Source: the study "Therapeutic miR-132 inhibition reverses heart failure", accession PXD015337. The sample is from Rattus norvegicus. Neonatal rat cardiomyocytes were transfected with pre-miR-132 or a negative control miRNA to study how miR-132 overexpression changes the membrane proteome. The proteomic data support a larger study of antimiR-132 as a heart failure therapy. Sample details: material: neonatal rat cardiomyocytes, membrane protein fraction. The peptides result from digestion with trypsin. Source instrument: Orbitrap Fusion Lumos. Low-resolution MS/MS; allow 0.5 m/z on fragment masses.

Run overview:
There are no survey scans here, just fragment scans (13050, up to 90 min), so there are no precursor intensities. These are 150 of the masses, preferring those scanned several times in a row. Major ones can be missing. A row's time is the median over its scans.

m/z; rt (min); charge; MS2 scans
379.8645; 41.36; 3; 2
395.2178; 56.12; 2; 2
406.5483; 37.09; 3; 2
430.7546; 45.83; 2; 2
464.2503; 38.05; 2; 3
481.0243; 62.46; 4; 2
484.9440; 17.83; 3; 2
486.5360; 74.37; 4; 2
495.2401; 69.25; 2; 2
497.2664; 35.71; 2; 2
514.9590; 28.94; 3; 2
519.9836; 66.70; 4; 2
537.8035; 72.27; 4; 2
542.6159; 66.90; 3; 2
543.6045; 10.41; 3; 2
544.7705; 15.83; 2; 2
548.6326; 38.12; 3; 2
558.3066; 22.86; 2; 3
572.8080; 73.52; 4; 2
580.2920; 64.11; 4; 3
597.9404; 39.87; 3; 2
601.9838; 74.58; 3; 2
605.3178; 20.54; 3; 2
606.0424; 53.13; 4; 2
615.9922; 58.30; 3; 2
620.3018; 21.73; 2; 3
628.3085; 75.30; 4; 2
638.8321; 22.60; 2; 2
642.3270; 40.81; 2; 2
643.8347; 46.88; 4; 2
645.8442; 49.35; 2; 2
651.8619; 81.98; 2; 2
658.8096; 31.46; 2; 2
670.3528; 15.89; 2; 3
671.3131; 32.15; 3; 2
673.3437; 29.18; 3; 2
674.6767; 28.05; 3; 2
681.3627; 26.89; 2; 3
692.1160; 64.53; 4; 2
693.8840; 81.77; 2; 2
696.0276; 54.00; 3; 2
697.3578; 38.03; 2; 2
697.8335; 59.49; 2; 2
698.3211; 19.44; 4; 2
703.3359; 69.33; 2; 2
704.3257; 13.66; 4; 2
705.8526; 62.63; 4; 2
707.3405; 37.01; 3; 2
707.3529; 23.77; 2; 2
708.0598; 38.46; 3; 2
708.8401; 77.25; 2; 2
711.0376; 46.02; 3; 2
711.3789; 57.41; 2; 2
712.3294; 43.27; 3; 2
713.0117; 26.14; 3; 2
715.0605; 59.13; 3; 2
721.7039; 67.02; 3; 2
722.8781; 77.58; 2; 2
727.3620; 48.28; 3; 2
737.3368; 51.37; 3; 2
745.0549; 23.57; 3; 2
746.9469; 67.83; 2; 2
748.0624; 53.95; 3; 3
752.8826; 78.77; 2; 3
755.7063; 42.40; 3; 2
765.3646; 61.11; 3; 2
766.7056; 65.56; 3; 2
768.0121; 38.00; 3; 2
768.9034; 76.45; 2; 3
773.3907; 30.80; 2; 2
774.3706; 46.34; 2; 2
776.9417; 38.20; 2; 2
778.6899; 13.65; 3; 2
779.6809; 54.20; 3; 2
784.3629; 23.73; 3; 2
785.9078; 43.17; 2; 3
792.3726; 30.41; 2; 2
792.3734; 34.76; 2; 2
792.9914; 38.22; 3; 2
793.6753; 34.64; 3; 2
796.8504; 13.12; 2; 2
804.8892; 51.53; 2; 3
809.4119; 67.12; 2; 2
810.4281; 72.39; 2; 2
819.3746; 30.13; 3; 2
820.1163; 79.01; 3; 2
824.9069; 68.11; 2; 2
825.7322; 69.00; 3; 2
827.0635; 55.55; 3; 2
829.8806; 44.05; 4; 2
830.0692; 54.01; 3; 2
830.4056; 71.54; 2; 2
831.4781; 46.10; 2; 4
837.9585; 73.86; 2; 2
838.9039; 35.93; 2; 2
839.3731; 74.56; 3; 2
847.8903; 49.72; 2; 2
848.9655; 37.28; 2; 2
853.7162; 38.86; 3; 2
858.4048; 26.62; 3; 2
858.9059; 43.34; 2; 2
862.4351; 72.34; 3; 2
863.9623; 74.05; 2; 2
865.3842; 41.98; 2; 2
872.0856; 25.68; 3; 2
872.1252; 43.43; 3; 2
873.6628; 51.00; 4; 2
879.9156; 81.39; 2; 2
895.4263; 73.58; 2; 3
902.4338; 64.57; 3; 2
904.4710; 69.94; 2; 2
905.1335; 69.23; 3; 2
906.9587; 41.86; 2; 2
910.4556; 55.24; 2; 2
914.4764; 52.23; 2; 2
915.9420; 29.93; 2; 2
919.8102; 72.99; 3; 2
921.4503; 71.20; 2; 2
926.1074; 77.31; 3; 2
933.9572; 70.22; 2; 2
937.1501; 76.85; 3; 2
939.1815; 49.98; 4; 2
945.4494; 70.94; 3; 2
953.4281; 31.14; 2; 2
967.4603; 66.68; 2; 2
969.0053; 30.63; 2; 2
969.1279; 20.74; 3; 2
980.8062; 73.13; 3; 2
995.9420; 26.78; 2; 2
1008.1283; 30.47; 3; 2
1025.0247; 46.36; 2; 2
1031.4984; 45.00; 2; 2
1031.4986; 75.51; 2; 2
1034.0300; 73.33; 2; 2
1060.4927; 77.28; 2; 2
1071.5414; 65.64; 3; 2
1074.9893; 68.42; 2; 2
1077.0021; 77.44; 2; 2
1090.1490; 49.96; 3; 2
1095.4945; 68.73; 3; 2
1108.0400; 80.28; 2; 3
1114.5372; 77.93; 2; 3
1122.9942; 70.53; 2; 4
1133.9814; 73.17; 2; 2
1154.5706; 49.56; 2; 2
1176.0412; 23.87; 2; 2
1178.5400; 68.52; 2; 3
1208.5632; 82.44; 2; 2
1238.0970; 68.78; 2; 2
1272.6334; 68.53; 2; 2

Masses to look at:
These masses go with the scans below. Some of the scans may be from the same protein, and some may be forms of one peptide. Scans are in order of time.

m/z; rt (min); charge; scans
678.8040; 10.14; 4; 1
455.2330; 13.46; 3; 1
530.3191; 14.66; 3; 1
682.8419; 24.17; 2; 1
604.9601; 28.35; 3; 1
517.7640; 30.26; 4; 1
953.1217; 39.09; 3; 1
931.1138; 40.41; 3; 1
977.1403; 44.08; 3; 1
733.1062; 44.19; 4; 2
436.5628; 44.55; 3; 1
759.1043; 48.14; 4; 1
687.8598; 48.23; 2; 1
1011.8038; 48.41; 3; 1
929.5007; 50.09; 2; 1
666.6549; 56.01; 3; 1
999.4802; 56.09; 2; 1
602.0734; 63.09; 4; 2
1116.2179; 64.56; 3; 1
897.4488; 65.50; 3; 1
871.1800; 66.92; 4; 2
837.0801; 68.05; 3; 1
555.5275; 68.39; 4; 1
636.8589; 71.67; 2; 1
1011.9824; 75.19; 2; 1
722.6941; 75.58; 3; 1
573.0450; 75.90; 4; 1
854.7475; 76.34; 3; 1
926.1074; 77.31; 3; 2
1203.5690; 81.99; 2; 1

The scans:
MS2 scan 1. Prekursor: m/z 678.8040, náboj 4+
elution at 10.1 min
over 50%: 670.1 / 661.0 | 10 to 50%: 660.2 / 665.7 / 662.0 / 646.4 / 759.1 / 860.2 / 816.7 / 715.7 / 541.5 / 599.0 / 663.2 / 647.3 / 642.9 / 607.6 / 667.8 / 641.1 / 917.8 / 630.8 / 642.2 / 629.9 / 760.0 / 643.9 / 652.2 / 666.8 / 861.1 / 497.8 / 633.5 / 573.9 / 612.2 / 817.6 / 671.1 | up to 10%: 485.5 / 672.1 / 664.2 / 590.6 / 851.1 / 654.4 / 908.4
Top candidate: KAESSSDSSDSDSSEDEAPAKPVSATK
Estimated confidence: strong, 90%
Other candidates: none
From: Nucleolar and coiled-body phosphoprotein 1 (Nolc1, P41777)
Annotated peaks: 715.7 -> y14++, 759.1 -> y15++, 860.2 -> y17++, 917.8 -> y18++, 670.1 -> y20+++, 497.8 -> b10++, 599.0 -> b12++

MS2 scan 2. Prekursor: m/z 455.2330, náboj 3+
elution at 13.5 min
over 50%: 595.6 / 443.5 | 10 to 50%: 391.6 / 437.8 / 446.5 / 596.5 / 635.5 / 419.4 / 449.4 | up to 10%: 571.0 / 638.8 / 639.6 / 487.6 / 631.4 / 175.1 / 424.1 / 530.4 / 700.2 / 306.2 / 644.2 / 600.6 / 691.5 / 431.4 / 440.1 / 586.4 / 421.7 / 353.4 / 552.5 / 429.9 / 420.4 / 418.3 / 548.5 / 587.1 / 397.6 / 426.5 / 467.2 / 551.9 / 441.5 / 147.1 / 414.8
Top candidate: SSSEDKVTVHFK
Estimated confidence: very strong, 99%
Other candidates: none
From: Adrenodoxin, mitochondrial (Fdx1, P24483)
Annotated peaks: 431.4 -> y3, 530.4 -> y4, 631.4 -> y5, 429.9 -> y7++, 487.6 -> y8++, 551.9 -> y9++, 595.6 -> y10++, 638.8 -> y11++, 175.1 -> b2, 391.6 -> y10-H2O+++ or y10-NH3+++, 449.4 -> prec-H2O+++

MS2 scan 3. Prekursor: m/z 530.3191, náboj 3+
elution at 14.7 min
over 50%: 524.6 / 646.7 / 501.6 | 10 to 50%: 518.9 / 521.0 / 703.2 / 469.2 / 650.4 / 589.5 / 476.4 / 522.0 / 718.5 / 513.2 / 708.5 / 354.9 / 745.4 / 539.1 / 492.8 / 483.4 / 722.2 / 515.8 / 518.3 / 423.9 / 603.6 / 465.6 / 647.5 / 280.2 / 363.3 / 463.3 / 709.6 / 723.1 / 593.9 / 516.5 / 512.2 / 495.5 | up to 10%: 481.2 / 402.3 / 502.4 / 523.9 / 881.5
Top candidate: SPLSKPAVTPKPPAAK
Estimated confidence: strong, 90%
Other candidates: none
From: Nucleolar and coiled-body phosphoprotein 1 (Nolc1, P41777)
Annotated peaks: 483.4 -> y5, 708.5 -> y7, 354.9 -> y7++, 539.1 -> y11++, 646.7 -> y13++, 703.2 -> y14++, 469.2 -> y14+++, 501.6 -> y15+++, 881.5 -> b9, 722.2 -> b15++, 280.2 -> b3-H2O, 402.3 -> b12+++ or y12+++, 524.6 -> prec-H2O+++, 709.6 -> y7 iso1

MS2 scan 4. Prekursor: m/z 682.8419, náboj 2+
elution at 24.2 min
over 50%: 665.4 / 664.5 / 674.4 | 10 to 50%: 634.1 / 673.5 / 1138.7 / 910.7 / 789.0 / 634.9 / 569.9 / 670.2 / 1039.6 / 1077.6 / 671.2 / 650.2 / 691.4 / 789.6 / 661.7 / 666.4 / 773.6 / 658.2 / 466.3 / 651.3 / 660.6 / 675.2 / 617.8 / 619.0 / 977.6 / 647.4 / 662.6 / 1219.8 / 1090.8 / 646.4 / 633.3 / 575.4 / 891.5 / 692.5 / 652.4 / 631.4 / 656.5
Top candidate: MRGEAEAFAVGAR
Estimated confidence: strong, 90%
Other candidates: none
From: Flotillin-1 (Flot1, Q9Z1E1)
Annotated peaks: 691.4 -> y7, 891.5 -> y9, 1077.6 -> y11, 673.5 -> prec-H2O++, 692.5 -> y7 iso1

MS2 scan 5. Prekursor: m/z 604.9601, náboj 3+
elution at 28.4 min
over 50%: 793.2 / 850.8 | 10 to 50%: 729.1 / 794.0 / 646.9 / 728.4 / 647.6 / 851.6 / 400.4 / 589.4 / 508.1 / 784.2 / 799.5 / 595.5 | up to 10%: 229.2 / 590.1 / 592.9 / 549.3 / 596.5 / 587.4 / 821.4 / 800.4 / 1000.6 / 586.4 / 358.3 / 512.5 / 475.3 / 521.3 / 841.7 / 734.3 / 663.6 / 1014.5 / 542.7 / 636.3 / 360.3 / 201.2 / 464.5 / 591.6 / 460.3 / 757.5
Top candidate: IDEYDYSKPIEGQQK
Estimated confidence: very strong, 99%
Other candidates: none
From: Succinate dehydrogenase [ubiquinone] flavoprotein subunit, mitochondrial (Sdha, Q920L2)
Annotated peaks: 460.3 -> y4, 589.4 -> y5, 400.4 -> y7++, 464.5 -> y8++, 646.9 -> y11++, 728.4 -> y12++, 793.2 -> y13++, 850.8 -> y14++, 229.2 -> b2, 358.3 -> b3, 521.3 -> b4, 636.3 -> b5, 1014.5 -> b8, 201.2 -> a2, 508.1 -> y9++ or b8++, 799.5 -> y7 or b6

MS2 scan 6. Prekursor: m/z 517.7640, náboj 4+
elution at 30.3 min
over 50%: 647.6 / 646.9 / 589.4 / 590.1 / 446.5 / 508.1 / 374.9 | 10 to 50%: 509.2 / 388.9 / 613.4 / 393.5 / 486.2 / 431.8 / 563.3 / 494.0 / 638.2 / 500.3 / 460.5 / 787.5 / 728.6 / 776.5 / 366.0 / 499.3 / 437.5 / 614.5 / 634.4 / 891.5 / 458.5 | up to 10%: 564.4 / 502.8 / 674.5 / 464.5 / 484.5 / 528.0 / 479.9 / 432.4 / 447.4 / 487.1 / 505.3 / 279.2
Against scan 5, this peptide measures about 255.17 Da heavier. Shared peaks include that scan's y4, y5, y8++, y11++ and y12++. Moved by the same mass: that scan's b2 to 484.5 (b4 here), b3 to 613.4 (b5 here), b4 to 776.5 (b6 here), b5 to 891.5 (b7 here).
Top candidate: VRIDEYDYSKPIEGQQK
Estimated confidence: very strong, 99%
Other candidates: none
From: Succinate dehydrogenase [ubiquinone] flavoprotein subunit, mitochondrial (Sdha, Q920L2)
Annotated peaks: 460.5 -> y4, 589.4 -> y5, 464.5 -> y8++, 508.1 -> y9++, 393.5 -> y10+++, 646.9 -> y11++, 431.8 -> y11+++, 728.6 -> y12++, 486.2 -> y12+++, 484.5 -> b4, 613.4 -> b5, 776.5 -> b6, 388.9 -> b6++, 891.5 -> b7, 446.5 -> b7++, 528.0 -> b8++, 614.5 -> b5 iso1

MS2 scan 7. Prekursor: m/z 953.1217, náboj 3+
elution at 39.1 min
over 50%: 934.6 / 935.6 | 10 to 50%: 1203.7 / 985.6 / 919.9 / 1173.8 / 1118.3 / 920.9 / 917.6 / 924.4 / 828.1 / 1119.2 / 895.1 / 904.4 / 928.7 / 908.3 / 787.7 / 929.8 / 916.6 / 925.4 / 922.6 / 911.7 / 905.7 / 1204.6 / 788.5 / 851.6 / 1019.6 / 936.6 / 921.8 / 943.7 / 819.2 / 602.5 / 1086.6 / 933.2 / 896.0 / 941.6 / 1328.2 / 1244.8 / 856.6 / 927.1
Top candidate: LWTHTSDQQVSAVSNPSPC(cam)ASVTAEGK
Estimated confidence: weak, 60%
Other candidates: none
From: Nucleoporin NDC1 (Ndc1, Q6AXN4), if the peptide is right
Annotated peaks: 922.6 -> y9, 1019.6 -> y10, 1203.7 -> y12, 602.5 -> y12++, 787.7 -> y16++, 828.1 -> b15++, 919.9 -> b17++, 904.4 -> y9-H2O, 1204.6 -> y12 iso1

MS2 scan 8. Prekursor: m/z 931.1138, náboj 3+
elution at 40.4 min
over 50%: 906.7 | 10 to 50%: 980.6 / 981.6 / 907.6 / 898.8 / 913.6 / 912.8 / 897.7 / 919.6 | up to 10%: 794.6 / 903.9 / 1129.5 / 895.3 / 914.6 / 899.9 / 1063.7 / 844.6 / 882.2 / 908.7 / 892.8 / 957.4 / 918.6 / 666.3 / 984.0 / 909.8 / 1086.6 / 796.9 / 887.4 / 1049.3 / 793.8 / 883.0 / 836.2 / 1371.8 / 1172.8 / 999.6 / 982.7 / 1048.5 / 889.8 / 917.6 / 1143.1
Top candidate: KTTTYTQGVPQSQGDLEYQMSTTAR
Estimated confidence: very strong, 99%
Other candidates: none
From: Junction plakoglobin (Jup, Q6P0K8)
Annotated peaks: 666.3 -> y6, 957.4 -> y8, 1086.6 -> y9, 1371.8 -> y12, 906.7 -> y16++, 1048.5 -> y19++, 980.6 -> b9, 796.9 -> b15++, 999.6 -> b18++, 1063.7 -> b19++, 1129.5 -> b20++, 1172.8 -> b21++, 897.7 -> y16-H2O++, 844.6 -> b16-H2O++, 981.6 -> b9 iso1

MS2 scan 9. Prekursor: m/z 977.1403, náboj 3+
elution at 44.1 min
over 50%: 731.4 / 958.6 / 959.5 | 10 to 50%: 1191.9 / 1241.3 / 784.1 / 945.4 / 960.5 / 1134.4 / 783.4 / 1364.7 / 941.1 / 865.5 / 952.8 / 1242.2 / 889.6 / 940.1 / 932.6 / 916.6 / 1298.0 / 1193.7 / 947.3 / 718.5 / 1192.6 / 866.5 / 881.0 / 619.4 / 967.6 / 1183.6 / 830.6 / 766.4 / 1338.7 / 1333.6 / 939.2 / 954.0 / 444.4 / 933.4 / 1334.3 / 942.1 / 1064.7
Top candidate: YTALVDAEEKEDVKNC(cam)AQFVTGSQAR
Estimated confidence: strong, 90%
Other candidates: none
From: ATP synthase peripheral stalk subunit d, mitochondrial (Atp5pd, P31399)
Annotated peaks: 619.4 -> y6, 718.5 -> y7, 865.5 -> y8, 1064.7 -> y10, 1338.7 -> y12, 783.4 -> y14++, 1134.4 -> y20++, 1191.9 -> y21++, 1241.3 -> y22++, 1298.0 -> y23++, 1364.7 -> b12, 444.4 -> y4-NH3, 1333.6 -> y24++ or b24-H2O++

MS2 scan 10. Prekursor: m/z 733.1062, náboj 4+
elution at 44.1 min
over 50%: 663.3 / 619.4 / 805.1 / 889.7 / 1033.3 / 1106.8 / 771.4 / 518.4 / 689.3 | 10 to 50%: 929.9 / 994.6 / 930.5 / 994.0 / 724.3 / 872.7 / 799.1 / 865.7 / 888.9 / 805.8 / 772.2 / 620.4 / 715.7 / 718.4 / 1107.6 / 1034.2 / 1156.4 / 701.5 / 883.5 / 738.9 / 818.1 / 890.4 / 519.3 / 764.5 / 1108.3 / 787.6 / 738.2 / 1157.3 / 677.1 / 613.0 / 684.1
Top candidate: YTALVDAEEKEDVKNC(cam)AQFVTGSQAR
Estimated confidence: strong, 90%
Other candidates: none
From: ATP synthase peripheral stalk subunit d, mitochondrial (Atp5pd, P31399)
Annotated peaks: 518.4 -> y5, 619.4 -> y6, 718.4 -> y7, 613.0 -> y11++, 663.3 -> b6, 1033.3 -> b18++, 689.3 -> b18+++, 1106.8 -> b19++, 738.2 -> b19+++, 1156.4 -> b20++, 771.4 -> b20+++, 805.1 -> b21+++, 701.5 -> y7-NH3, 787.6 -> b14-H2O++, 865.7 -> y8 or y23+++, 519.3 -> y5 iso1, 620.4 -> y6 iso1

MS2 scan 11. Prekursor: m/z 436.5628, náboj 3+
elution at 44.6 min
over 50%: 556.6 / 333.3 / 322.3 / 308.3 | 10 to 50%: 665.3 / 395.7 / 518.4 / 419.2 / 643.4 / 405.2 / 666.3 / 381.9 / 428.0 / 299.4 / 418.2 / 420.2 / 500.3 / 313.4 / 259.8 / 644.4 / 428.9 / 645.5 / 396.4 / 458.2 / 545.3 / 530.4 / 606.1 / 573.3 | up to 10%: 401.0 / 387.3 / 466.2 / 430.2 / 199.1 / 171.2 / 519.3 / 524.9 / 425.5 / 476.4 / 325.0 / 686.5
Top candidate: WKNTLFLDDR
Estimated confidence: very strong, 99%
Other candidates: none
From: Acid ceramidase (Asah1, Q6P7S1)
Annotated peaks: 405.2 -> y3, 518.4 -> y4, 259.8 -> y4++, 665.3 -> y5, 333.3 -> y5++, 530.4 -> b4, 643.4 -> b5, 322.3 -> b5++, 395.7 -> b6++, 500.3 -> y4-H2O, 313.4 -> b5-H2O++, 519.3 -> y4 iso1, 644.4 -> b5 iso1, 666.3 -> y5 iso1

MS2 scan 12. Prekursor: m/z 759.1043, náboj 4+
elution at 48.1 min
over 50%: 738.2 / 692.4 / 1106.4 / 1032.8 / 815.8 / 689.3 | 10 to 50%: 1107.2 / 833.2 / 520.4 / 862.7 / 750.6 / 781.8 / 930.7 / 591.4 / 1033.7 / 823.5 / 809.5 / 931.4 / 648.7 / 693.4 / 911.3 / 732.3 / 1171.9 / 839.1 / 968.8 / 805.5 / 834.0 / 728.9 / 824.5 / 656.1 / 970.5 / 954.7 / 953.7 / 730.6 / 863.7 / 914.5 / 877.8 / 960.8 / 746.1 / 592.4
Top candidate: SQEMVHLVNKEPTETPDQFMTADETR
Estimated confidence: strong, 90%
Other candidates: none
From: CD44 antigen (Cd44, P26051)
Annotated peaks: 520.4 -> y4, 591.4 -> y5, 692.4 -> y6, 823.5 -> y7, 970.5 -> y8, 656.1 -> y11++, 648.7 -> b11++, 862.7 -> b15++, 911.3 -> b16++, 968.8 -> b17++, 1032.8 -> b18++, 1106.4 -> b19++, 1171.9 -> b20++, 781.8 -> b20+++, 839.1 -> b22+++, 805.5 -> y7-H2O, 592.4 -> y5 iso1, 693.4 -> y6 iso1, 824.5 -> y7 iso1

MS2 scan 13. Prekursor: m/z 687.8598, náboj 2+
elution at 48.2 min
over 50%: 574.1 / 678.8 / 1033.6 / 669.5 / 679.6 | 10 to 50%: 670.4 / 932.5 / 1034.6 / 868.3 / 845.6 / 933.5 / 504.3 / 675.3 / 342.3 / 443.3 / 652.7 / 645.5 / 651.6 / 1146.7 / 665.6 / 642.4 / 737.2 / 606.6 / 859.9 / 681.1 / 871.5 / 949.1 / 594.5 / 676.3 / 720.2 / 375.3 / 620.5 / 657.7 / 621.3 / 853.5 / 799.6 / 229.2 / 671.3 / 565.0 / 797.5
Top candidate: LSAAVEVGDASEVK
Estimated confidence: weak, 60%
Other candidates: none
From: DNA polymerase epsilon catalytic subunit (Pole, D3Z8X4), if the peptide is right
Annotated peaks: 375.3 -> y3, 229.2 -> y2-NH3, 642.4 -> a7, 678.8 -> prec-H2O++

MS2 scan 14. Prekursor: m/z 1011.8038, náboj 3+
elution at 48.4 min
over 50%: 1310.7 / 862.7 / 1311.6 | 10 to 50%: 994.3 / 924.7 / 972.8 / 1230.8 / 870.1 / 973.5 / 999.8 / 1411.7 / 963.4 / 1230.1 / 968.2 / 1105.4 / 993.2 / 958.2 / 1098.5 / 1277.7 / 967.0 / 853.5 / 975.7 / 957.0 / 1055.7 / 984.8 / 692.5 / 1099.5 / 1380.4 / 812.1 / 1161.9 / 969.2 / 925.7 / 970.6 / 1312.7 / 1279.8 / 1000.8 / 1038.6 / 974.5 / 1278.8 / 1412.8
Same neutral mass as scan 12, in a different charge state and at about the same time. Recurring here: scan 12's b15++, y6 and y8.
Top candidate: SQEMVHLVNKEPTETPDQFMTADETR
Estimated confidence: strong, 90%
Other candidates: none
From: CD44 antigen (Cd44, P26051)
Annotated peaks: 692.5 -> y6, 970.6 -> y8, 1098.5 -> y9, 1310.7 -> y11, 1411.7 -> y12, 870.1 -> y15++, 1055.7 -> y18++, 1105.4 -> y19++, 1161.9 -> y20++, 1230.1 -> y21++, 1279.8 -> y22++, 924.7 -> b8, 1038.6 -> b9, 812.1 -> b14++, 862.7 -> b15++, 1277.7 -> b11-H2O, 853.5 -> b15-H2O++ or y22+++, 925.7 -> b8 iso1, 1099.5 -> y9 iso1, 1278.8 -> b11-H2O iso1, 1311.6 -> y11 iso1, 1412.8 -> y12 iso1

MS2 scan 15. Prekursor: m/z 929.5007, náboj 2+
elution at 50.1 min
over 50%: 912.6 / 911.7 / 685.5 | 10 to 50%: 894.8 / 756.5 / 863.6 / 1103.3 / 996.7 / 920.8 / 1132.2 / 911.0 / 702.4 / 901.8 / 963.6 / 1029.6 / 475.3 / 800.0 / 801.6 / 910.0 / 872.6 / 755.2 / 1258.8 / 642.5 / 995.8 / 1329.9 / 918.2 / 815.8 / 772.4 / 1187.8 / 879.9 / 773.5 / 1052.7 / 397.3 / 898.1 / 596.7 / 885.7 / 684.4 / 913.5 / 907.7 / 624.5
Top candidate: NLSDVATKQEGLENVLK
Estimated confidence: very strong, 99%
Other candidates: none
From: Junction plakoglobin (Jup, Q6P0K8)
Annotated peaks: 901.8 -> y8, 1029.6 -> y9, 1258.8 -> y11, 1329.9 -> y12, 872.6 -> y16++, 800.0 -> b15++, 684.4 -> b7-NH3, 772.4 -> y7 or y14++, 920.8 -> prec-H2O++

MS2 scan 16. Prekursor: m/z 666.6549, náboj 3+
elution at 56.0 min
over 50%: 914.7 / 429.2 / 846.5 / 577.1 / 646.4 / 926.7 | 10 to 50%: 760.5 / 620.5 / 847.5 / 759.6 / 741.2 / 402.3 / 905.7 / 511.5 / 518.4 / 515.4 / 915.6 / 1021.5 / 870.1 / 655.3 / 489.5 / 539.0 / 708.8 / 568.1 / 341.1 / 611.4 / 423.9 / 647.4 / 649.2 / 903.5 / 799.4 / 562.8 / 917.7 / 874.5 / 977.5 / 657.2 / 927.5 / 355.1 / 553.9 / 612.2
Top candidate: AVSERDTDFMSLQEELK
Estimated confidence: very strong, 99%
Other candidates: none
From: Sarcolemmal membrane-associated protein (Slmap, P0C219)
Annotated peaks: 518.4 -> y4, 646.4 -> y5, 759.6 -> y6, 846.5 -> y7, 423.9 -> y7++, 977.5 -> y8, 489.5 -> y8++, 562.8 -> y9++, 914.7 -> y15++, 874.5 -> b8, 1021.5 -> b9, 511.5 -> b9++, 577.1 -> b10++, 741.2 -> b13++, 870.1 -> b15++, 926.7 -> b16++, 553.9 -> y9-H2O++, 917.7 -> b16-H2O++, 611.4 -> b11-H2O++ or y10-H2O++, 620.5 -> y10++ or b11++, 647.4 -> y5 iso1, 847.5 -> y7 iso1

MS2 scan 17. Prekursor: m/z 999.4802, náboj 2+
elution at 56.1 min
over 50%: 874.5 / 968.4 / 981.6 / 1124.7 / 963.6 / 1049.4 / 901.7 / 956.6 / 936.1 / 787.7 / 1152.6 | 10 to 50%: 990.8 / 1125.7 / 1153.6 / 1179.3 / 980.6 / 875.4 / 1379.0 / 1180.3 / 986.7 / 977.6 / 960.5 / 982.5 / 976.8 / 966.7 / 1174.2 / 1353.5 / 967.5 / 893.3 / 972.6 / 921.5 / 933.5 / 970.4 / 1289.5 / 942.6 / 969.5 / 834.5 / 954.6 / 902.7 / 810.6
Top candidate: AVSERDTDFMSLQEELK
Estimated confidence: strong, 90%
Other candidates: none
From: Sarcolemmal membrane-associated protein (Slmap, P0C219)
Annotated peaks: 977.6 -> y8, 1124.7 -> y9, 874.5 -> b8, 1152.6 -> b10, 990.8 -> prec-H2O++, 875.4 -> b8 iso1, 1125.7 -> y9 iso1

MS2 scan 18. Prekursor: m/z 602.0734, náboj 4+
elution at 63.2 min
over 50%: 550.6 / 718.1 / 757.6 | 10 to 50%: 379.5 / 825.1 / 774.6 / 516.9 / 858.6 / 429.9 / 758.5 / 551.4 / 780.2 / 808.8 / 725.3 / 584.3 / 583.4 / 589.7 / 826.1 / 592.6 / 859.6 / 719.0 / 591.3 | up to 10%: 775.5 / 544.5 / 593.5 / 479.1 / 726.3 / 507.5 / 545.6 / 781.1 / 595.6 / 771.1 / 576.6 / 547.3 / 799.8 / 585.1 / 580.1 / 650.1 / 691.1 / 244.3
Top candidate: SKEAWDAGKFANEITPITISVK
Estimated confidence: strong, 90%
Other candidates: none
From: Acetyl-CoA acetyltransferase, mitochondrial (Acat1, P17764)
Annotated peaks: 547.3 -> y5, 757.6 -> y7, 379.5 -> y7++, 858.6 -> y8, 718.1 -> b13++, 479.1 -> b13+++, 774.6 -> b14++, 516.9 -> b14+++, 825.1 -> b15++, 550.6 -> b15+++, 584.3 -> b5-H2O, 585.1 -> b5-H2O iso1, 758.5 -> y7 iso1, 859.6 -> y8 iso1

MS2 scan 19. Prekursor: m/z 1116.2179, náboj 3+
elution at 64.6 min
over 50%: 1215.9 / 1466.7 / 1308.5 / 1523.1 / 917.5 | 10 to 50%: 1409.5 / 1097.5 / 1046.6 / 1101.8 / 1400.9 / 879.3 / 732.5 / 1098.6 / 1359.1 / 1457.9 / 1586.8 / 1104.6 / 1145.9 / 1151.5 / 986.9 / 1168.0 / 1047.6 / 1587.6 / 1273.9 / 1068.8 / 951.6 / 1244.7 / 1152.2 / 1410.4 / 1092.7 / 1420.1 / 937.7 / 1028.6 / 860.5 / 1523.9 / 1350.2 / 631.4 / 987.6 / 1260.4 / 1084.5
Top candidate: VREAMC(cam)PGVSGEDSSLLLATQVEGQTTNLQR
Estimated confidence: strong, 90%
Other candidates: none
From: Junction plakoglobin (Jup, Q6P0K8)
Annotated peaks: 631.4 -> y5, 732.5 -> y6, 860.5 -> y7, 917.5 -> y8, 1046.6 -> y9, 1145.9 -> y10, 1273.9 -> y11, 951.6 -> b18++, 986.9 -> b19++, 1101.8 -> b21++, 1151.5 -> b22++, 1215.9 -> b23++, 1308.5 -> b25++, 1359.1 -> b26++, 1409.5 -> b27++, 1523.1 -> b29++, 1586.8 -> b30++, 1092.7 -> b21-H2O++, 1047.6 -> y9 iso1

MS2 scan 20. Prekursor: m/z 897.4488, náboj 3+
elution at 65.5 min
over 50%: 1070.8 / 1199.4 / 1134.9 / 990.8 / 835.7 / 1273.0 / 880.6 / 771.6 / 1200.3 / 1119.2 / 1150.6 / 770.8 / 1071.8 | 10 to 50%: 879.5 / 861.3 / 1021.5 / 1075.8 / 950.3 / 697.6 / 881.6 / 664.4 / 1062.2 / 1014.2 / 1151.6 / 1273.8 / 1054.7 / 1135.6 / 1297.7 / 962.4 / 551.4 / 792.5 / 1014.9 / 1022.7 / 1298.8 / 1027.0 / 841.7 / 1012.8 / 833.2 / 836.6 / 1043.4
Top candidate: KRLEGGSSNVFSMFEQTQIQEFK
Estimated confidence: strong, 90%
Other candidates: none
From: Myosin regulatory light chain 2, ventricular/cardiac muscle isoform (Myl2, P08733)
Annotated peaks: 551.4 -> y4, 664.4 -> y5, 792.5 -> y6, 1021.5 -> y8, 1150.6 -> y9, 1297.7 -> y10, 697.6 -> b13++, 770.8 -> b14++, 835.7 -> b15++, 950.3 -> b17++, 1014.2 -> b18++, 1070.8 -> b19++, 1134.9 -> b20++, 1199.4 -> b21++, 1273.0 -> b22++, 1022.7 -> y8 iso1, 1151.6 -> y9 iso1, 1298.8 -> y10 iso1

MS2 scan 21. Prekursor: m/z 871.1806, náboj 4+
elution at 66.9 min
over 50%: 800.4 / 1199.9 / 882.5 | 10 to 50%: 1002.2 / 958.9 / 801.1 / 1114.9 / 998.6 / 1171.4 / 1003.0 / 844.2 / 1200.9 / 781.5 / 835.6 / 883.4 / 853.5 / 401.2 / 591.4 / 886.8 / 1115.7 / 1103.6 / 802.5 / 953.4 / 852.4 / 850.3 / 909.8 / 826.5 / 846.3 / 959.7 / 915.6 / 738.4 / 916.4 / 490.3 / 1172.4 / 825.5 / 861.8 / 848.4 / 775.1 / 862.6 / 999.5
Top candidate: ANLEAFTADKDVAITNDKPAAAIGMAGSFTDAER
Estimated confidence: strong, 90%
Other candidates: none
From: Kinesin-1 heavy chain (Kif5b, Q2PQA9)
Annotated peaks: 490.3 -> y4, 591.4 -> y5, 738.4 -> y6, 825.5 -> y7, 882.5 -> y8, 953.4 -> y9, 1114.9 -> b22++, 1171.4 -> b23++, 1199.9 -> b24++, 800.4 -> b24+++ or b8-H2O, 886.8 -> b27+++ or b17-H2O++, 915.6 -> b9-H2O or b28+++, 883.4 -> y8 iso1

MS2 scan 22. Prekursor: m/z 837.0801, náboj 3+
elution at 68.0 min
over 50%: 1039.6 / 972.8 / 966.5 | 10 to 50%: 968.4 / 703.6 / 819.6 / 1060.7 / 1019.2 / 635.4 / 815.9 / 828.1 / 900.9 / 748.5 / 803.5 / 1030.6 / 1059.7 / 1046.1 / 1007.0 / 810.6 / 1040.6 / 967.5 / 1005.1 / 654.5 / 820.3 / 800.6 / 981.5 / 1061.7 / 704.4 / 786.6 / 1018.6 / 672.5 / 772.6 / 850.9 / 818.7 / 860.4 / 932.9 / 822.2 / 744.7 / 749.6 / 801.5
Top candidate: LKSIMGLEGEDEGAISMLSDNTAK
Estimated confidence: strong, 90%
Other candidates: none
From: Sec1 family domain-containing protein 1 (Scfd1, Q62991)
Annotated peaks: 635.4 -> y6, 748.5 -> y7, 966.5 -> y9, 819.6 -> y16++, 772.6 -> b15++, 815.9 -> b16++, 981.5 -> b19++, 967.5 -> y9 iso1

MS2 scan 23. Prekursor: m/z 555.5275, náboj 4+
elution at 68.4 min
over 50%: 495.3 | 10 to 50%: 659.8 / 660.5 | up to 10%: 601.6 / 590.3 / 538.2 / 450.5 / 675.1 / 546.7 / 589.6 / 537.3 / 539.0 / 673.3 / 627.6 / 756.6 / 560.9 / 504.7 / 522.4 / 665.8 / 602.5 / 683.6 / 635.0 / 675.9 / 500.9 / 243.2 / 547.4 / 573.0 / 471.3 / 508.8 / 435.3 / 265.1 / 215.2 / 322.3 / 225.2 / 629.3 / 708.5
Top candidate: ELPLSPAYFGEDGIFRHDR
Estimated confidence: very strong, 99%
Other candidates: none
From: Pre-B-cell leukemia transcription factor-interacting protein 1 (Pbxip1, A2VD12)
Annotated peaks: 601.6 -> y10++, 675.1 -> y11++, 756.6 -> y12++, 504.7 -> y12+++, 560.9 -> y14+++, 627.6 -> y16+++, 659.8 -> y17+++, 660.5 -> b12++

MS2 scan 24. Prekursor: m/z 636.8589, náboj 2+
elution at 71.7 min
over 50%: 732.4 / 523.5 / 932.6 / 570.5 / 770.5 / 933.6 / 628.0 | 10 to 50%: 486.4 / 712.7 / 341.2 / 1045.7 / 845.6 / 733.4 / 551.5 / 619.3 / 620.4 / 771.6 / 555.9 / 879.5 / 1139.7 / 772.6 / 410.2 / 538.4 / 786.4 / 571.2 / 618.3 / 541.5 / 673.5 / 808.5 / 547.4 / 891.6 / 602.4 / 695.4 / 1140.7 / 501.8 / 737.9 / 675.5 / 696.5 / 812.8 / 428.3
Top candidate: NLLSLGQQMLR
Estimated confidence: very strong, 99%
Other candidates: none
From: High affinity cationic amino acid transporter 1 (Slc7a1, P30823)
Annotated peaks: 547.4 -> y4, 675.5 -> y5, 732.4 -> y6, 845.6 -> y7, 932.6 -> y8, 1045.7 -> y9, 523.5 -> y9++, 341.2 -> b3, 428.3 -> b4, 541.5 -> b5, 410.2 -> b4-H2O, 628.0 -> prec-H2O++, 733.4 -> y6 iso1, 933.6 -> y8 iso1

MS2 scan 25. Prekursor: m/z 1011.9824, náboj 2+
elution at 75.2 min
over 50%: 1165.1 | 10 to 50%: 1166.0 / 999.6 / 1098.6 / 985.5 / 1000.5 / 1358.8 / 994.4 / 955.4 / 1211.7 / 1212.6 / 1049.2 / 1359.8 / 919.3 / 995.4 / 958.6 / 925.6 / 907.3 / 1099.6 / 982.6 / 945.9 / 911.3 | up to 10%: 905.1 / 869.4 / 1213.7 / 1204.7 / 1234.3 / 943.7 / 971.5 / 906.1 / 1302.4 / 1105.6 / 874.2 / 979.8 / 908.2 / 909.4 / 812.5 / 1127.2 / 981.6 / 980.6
Top candidate: SDTTFLFLVGQDDHNWK
Estimated confidence: strong, 90%
Other candidates: none
From: Acyl-coenzyme A thioesterase 2, mitochondrial (Acot2, O55171) (or a close relative)
Annotated peaks: 999.6 -> y8, 1098.6 -> y9, 1211.7 -> y10, 1358.8 -> y11, 812.5 -> b7, 925.6 -> b8, 981.6 -> y8-H2O, 1000.5 -> y8 iso1, 1099.6 -> y9 iso1, 1212.6 -> y10 iso1, 1359.8 -> y11 iso1

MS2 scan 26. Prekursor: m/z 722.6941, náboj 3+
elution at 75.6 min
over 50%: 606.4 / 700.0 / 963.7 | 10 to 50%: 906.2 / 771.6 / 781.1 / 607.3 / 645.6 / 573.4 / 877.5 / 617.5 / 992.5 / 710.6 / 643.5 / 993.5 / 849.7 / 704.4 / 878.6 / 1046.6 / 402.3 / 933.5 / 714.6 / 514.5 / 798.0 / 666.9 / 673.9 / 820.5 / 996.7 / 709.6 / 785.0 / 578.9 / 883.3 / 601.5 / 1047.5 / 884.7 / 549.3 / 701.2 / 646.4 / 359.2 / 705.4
Top candidate: MKEALSSWLQDGVDGFQVR
Estimated confidence: very strong, 99%
Other candidates: none
From: Amino acid transporter heavy chain SLC3A2 (Slc3a2, Q794F9)
Annotated peaks: 402.3 -> y3, 549.3 -> y4, 606.4 -> y5, 820.5 -> y7, 877.5 -> y8, 992.5 -> y9, 617.5 -> y11++, 710.6 -> y12++, 573.4 -> b5, 933.5 -> b8, 1046.6 -> b9, 645.6 -> b11++, 673.9 -> b12++, 781.1 -> b14++, 996.7 -> b18++, 704.4 -> y6-NH3, 578.9 -> b10-H2O++, 714.6 -> b13-H2O++, 607.3 -> y5 iso1, 878.6 -> y8 iso1, 993.5 -> y9 iso1, 1047.5 -> b9 iso1

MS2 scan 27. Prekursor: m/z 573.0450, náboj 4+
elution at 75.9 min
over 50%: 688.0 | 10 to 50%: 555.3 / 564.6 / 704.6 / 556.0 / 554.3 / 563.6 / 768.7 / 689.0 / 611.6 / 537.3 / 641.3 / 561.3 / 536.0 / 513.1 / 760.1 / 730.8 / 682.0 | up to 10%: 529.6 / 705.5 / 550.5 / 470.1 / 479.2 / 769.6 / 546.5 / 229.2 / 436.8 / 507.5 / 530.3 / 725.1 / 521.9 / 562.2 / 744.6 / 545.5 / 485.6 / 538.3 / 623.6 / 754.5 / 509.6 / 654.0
Top candidate: VEGPEEIQWFSDKFSLHLK
Estimated confidence: very strong, 99%
Other candidates: none
From: Citramalyl-CoA lyase, mitochondrial (Clybl, Q5I0K3)
Annotated peaks: 744.6 -> y6, 436.8 -> y7++, 611.6 -> y10++, 704.6 -> y11++, 470.1 -> y11+++, 768.7 -> y12++, 550.5 -> y13+++, 688.0 -> y17+++, 730.8 -> y18+++, 229.2 -> b2, 641.3 -> b6, 754.5 -> b7

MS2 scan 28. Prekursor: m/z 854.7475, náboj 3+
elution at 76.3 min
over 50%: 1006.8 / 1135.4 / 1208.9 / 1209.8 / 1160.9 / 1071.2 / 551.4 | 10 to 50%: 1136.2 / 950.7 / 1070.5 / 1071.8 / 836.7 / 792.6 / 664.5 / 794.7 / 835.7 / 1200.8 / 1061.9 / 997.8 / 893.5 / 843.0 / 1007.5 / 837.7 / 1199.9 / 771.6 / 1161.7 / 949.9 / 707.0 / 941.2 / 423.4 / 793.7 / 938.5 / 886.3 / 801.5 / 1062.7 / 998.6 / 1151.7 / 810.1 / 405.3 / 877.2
Compared with scan 20, the neutral mass is about 128.10 Da lighter. Shared peaks include that scan's y4, y5 and y6. Shifted by that mass, divided by the ion's charge: scan 20's b14++ to 707.0 (b13++ here), b15++ to 771.6 (b14++ here), b17++ to 886.3 (b16++ here), b18++ to 949.9 (b17++ here), b19++ to 1006.8 (b18++ here).
Top candidate: RLEGGSSNVFSMFEQTQIQEFK
Estimated confidence: very strong, 99%
Other candidates: none
From: Myosin regulatory light chain 2, ventricular/cardiac muscle isoform (Myl2, P08733)
Annotated peaks: 423.4 -> y3, 551.4 -> y4, 664.5 -> y5, 792.6 -> y6, 893.5 -> y7, 938.5 -> y15++, 801.5 -> b8, 707.0 -> b13++, 771.6 -> b14++, 835.7 -> b15++, 886.3 -> b16++, 949.9 -> b17++, 1006.8 -> b18++, 1070.5 -> b19++, 1135.4 -> b20++, 1208.9 -> b21++, 405.3 -> y3-H2O, 877.2 -> b16-H2O++, 941.2 -> b17-H2O++, 1199.9 -> b21-H2O++

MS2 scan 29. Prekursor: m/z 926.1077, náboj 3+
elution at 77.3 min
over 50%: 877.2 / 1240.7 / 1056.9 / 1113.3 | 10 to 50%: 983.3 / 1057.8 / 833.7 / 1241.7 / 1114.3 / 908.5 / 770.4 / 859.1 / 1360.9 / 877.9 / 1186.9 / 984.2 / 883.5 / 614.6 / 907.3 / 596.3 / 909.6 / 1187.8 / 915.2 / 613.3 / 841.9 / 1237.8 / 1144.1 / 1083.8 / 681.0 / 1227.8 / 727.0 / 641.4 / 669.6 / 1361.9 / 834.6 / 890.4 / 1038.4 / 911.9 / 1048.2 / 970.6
Top candidate: SDTTFLFLVGQDDHNWKSEFYAR
Estimated confidence: strong, 90%
Other candidates: none
From: Acyl-coenzyme A thioesterase 2, mitochondrial (Acot2, O55171)
Annotated peaks: 727.0 -> y11++, 877.2 -> y14++, 983.3 -> y16++, 1056.9 -> y17++, 1113.3 -> y18++, 1186.9 -> y19++, 859.1 -> y21+++, 883.5 -> y7-NH3, 596.3 -> b11-H2O++

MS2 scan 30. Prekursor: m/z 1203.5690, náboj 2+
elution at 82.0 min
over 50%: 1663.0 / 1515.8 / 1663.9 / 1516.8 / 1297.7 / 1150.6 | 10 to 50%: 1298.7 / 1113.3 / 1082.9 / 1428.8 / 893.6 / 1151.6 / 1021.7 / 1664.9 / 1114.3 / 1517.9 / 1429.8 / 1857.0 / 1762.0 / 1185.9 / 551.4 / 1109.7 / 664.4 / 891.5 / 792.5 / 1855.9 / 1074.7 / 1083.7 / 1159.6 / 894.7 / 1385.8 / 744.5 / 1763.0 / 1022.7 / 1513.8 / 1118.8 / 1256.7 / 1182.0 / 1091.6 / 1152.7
Relative to scan 28, the neutral mass is about 156.10 Da lighter. Recurring here: that scan's y4, y5, y6 and y7.
Top candidate: LEGGSSNVFSMFEQTQIQEFK
Estimated confidence: very strong, 99%
Other candidates: none
From: Myosin regulatory light chain 2, ventricular/cardiac muscle isoform (Myl2, P08733)
Annotated peaks: 551.4 -> y4, 664.4 -> y5, 792.5 -> y6, 893.6 -> y7, 1021.7 -> y8, 1150.6 -> y9, 1297.7 -> y10, 1428.8 -> y11, 1515.8 -> y12, 1663.0 -> y13, 1762.0 -> y14, 1082.9 -> y19++, 744.5 -> b8, 891.5 -> b9, 1109.7 -> b11, 1256.7 -> b12, 1385.8 -> b13, 1513.8 -> b14, 1855.9 -> b17, 1091.6 -> b11-H2O, 894.7 -> y7 iso1, 1022.7 -> y8 iso1, 1151.6 -> y9 iso1, 1298.7 -> y10 iso1, 1429.8 -> y11 iso1, 1516.8 -> y12 iso1, 1663.9 -> y13 iso1, 1763.0 -> y14 iso1, 1857.0 -> b17 iso1

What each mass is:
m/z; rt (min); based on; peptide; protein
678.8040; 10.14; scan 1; KAESSSDSSDSDSSEDEAPAKPVSATK; Nolc1
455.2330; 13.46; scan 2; SSSEDKVTVHFK; Fdx1
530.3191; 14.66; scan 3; SPLSKPAVTPKPPAAK; Nolc1
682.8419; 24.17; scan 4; MRGEAEAFAVGAR; Flot1
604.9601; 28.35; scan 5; IDEYDYSKPIEGQQK; Sdha
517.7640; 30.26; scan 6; VRIDEYDYSKPIEGQQK; Sdha
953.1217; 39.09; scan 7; LWTHTSDQQVSAVSNPSPC(cam)ASVTAEGK (uncertain); Ndc1, if the peptide is right
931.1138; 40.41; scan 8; KTTTYTQGVPQSQGDLEYQMSTTAR; Jup
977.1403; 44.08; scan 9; YTALVDAEEKEDVKNC(cam)AQFVTGSQAR; Atp5pd
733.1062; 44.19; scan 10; YTALVDAEEKEDVKNC(cam)AQFVTGSQAR; Atp5pd
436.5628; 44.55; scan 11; WKNTLFLDDR; Asah1
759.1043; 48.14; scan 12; SQEMVHLVNKEPTETPDQFMTADETR; Cd44
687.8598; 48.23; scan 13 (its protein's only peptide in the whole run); LSAAVEVGDASEVK (uncertain); Pole, if the peptide is right (rests on one peptide)
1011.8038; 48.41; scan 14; SQEMVHLVNKEPTETPDQFMTADETR; Cd44
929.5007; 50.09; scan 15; NLSDVATKQEGLENVLK; Jup
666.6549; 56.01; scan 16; AVSERDTDFMSLQEELK; Slmap
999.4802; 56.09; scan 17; AVSERDTDFMSLQEELK; Slmap
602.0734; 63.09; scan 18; SKEAWDAGKFANEITPITISVK; Acat1
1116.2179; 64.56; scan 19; VREAMC(cam)PGVSGEDSSLLLATQVEGQTTNLQR; Jup
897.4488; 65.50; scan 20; KRLEGGSSNVFSMFEQTQIQEFK; Myl2
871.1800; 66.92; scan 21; ANLEAFTADKDVAITNDKPAAAIGMAGSFTDAER; Kif5b
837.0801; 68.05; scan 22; LKSIMGLEGEDEGAISMLSDNTAK; Scfd1
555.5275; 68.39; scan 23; ELPLSPAYFGEDGIFRHDR; Pbxip1
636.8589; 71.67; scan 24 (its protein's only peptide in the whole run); NLLSLGQQMLR; Slc7a1 (rests on one peptide)
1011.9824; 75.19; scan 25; SDTTFLFLVGQDDHNWK; Acot2 (or a close relative)
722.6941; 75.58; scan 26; MKEALSSWLQDGVDGFQVR; Slc3a2
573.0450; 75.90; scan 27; VEGPEEIQWFSDKFSLHLK; Clybl
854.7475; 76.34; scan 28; RLEGGSSNVFSMFEQTQIQEFK; Myl2
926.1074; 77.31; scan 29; SDTTFLFLVGQDDHNWKSEFYAR; Acot2
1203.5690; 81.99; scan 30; LEGGSSNVFSMFEQTQIQEFK; Myl2

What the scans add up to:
- Scans 1 and 3: 2 peptides of Nucleolar and coiled-body phosphoprotein 1 (Nolc1, P41777). These scans cover residues 368-410 of its 704 residues.
- Scans 5 and 6: 2 peptides of Succinate dehydrogenase [ubiquinone] flavoprotein subunit, mitochondrial (Sdha, Q920L2). These scans cover residues 591-607 of its 656 residues.
- Scans 8, 15 and 19: 3 peptides of Junction plakoglobin (Jup, Q6P0K8). These scans cover residues 57-81, 85-115 and 378-394 of its 745 residues.
- Scans 20, 28 and 30: 3 peptides of Myosin regulatory light chain 2, ventricular/cardiac muscle isoform (Myl2, P08733). These scans cover residues 8-30 of its 166 residues.
- Scans 25 and 29: 2 peptides of Acyl-coenzyme A thioesterase 2, mitochondrial (Acot2, O55171). These scans cover residues 353-375 of its 453 residues. 1 of the peptides could also come from a close relative.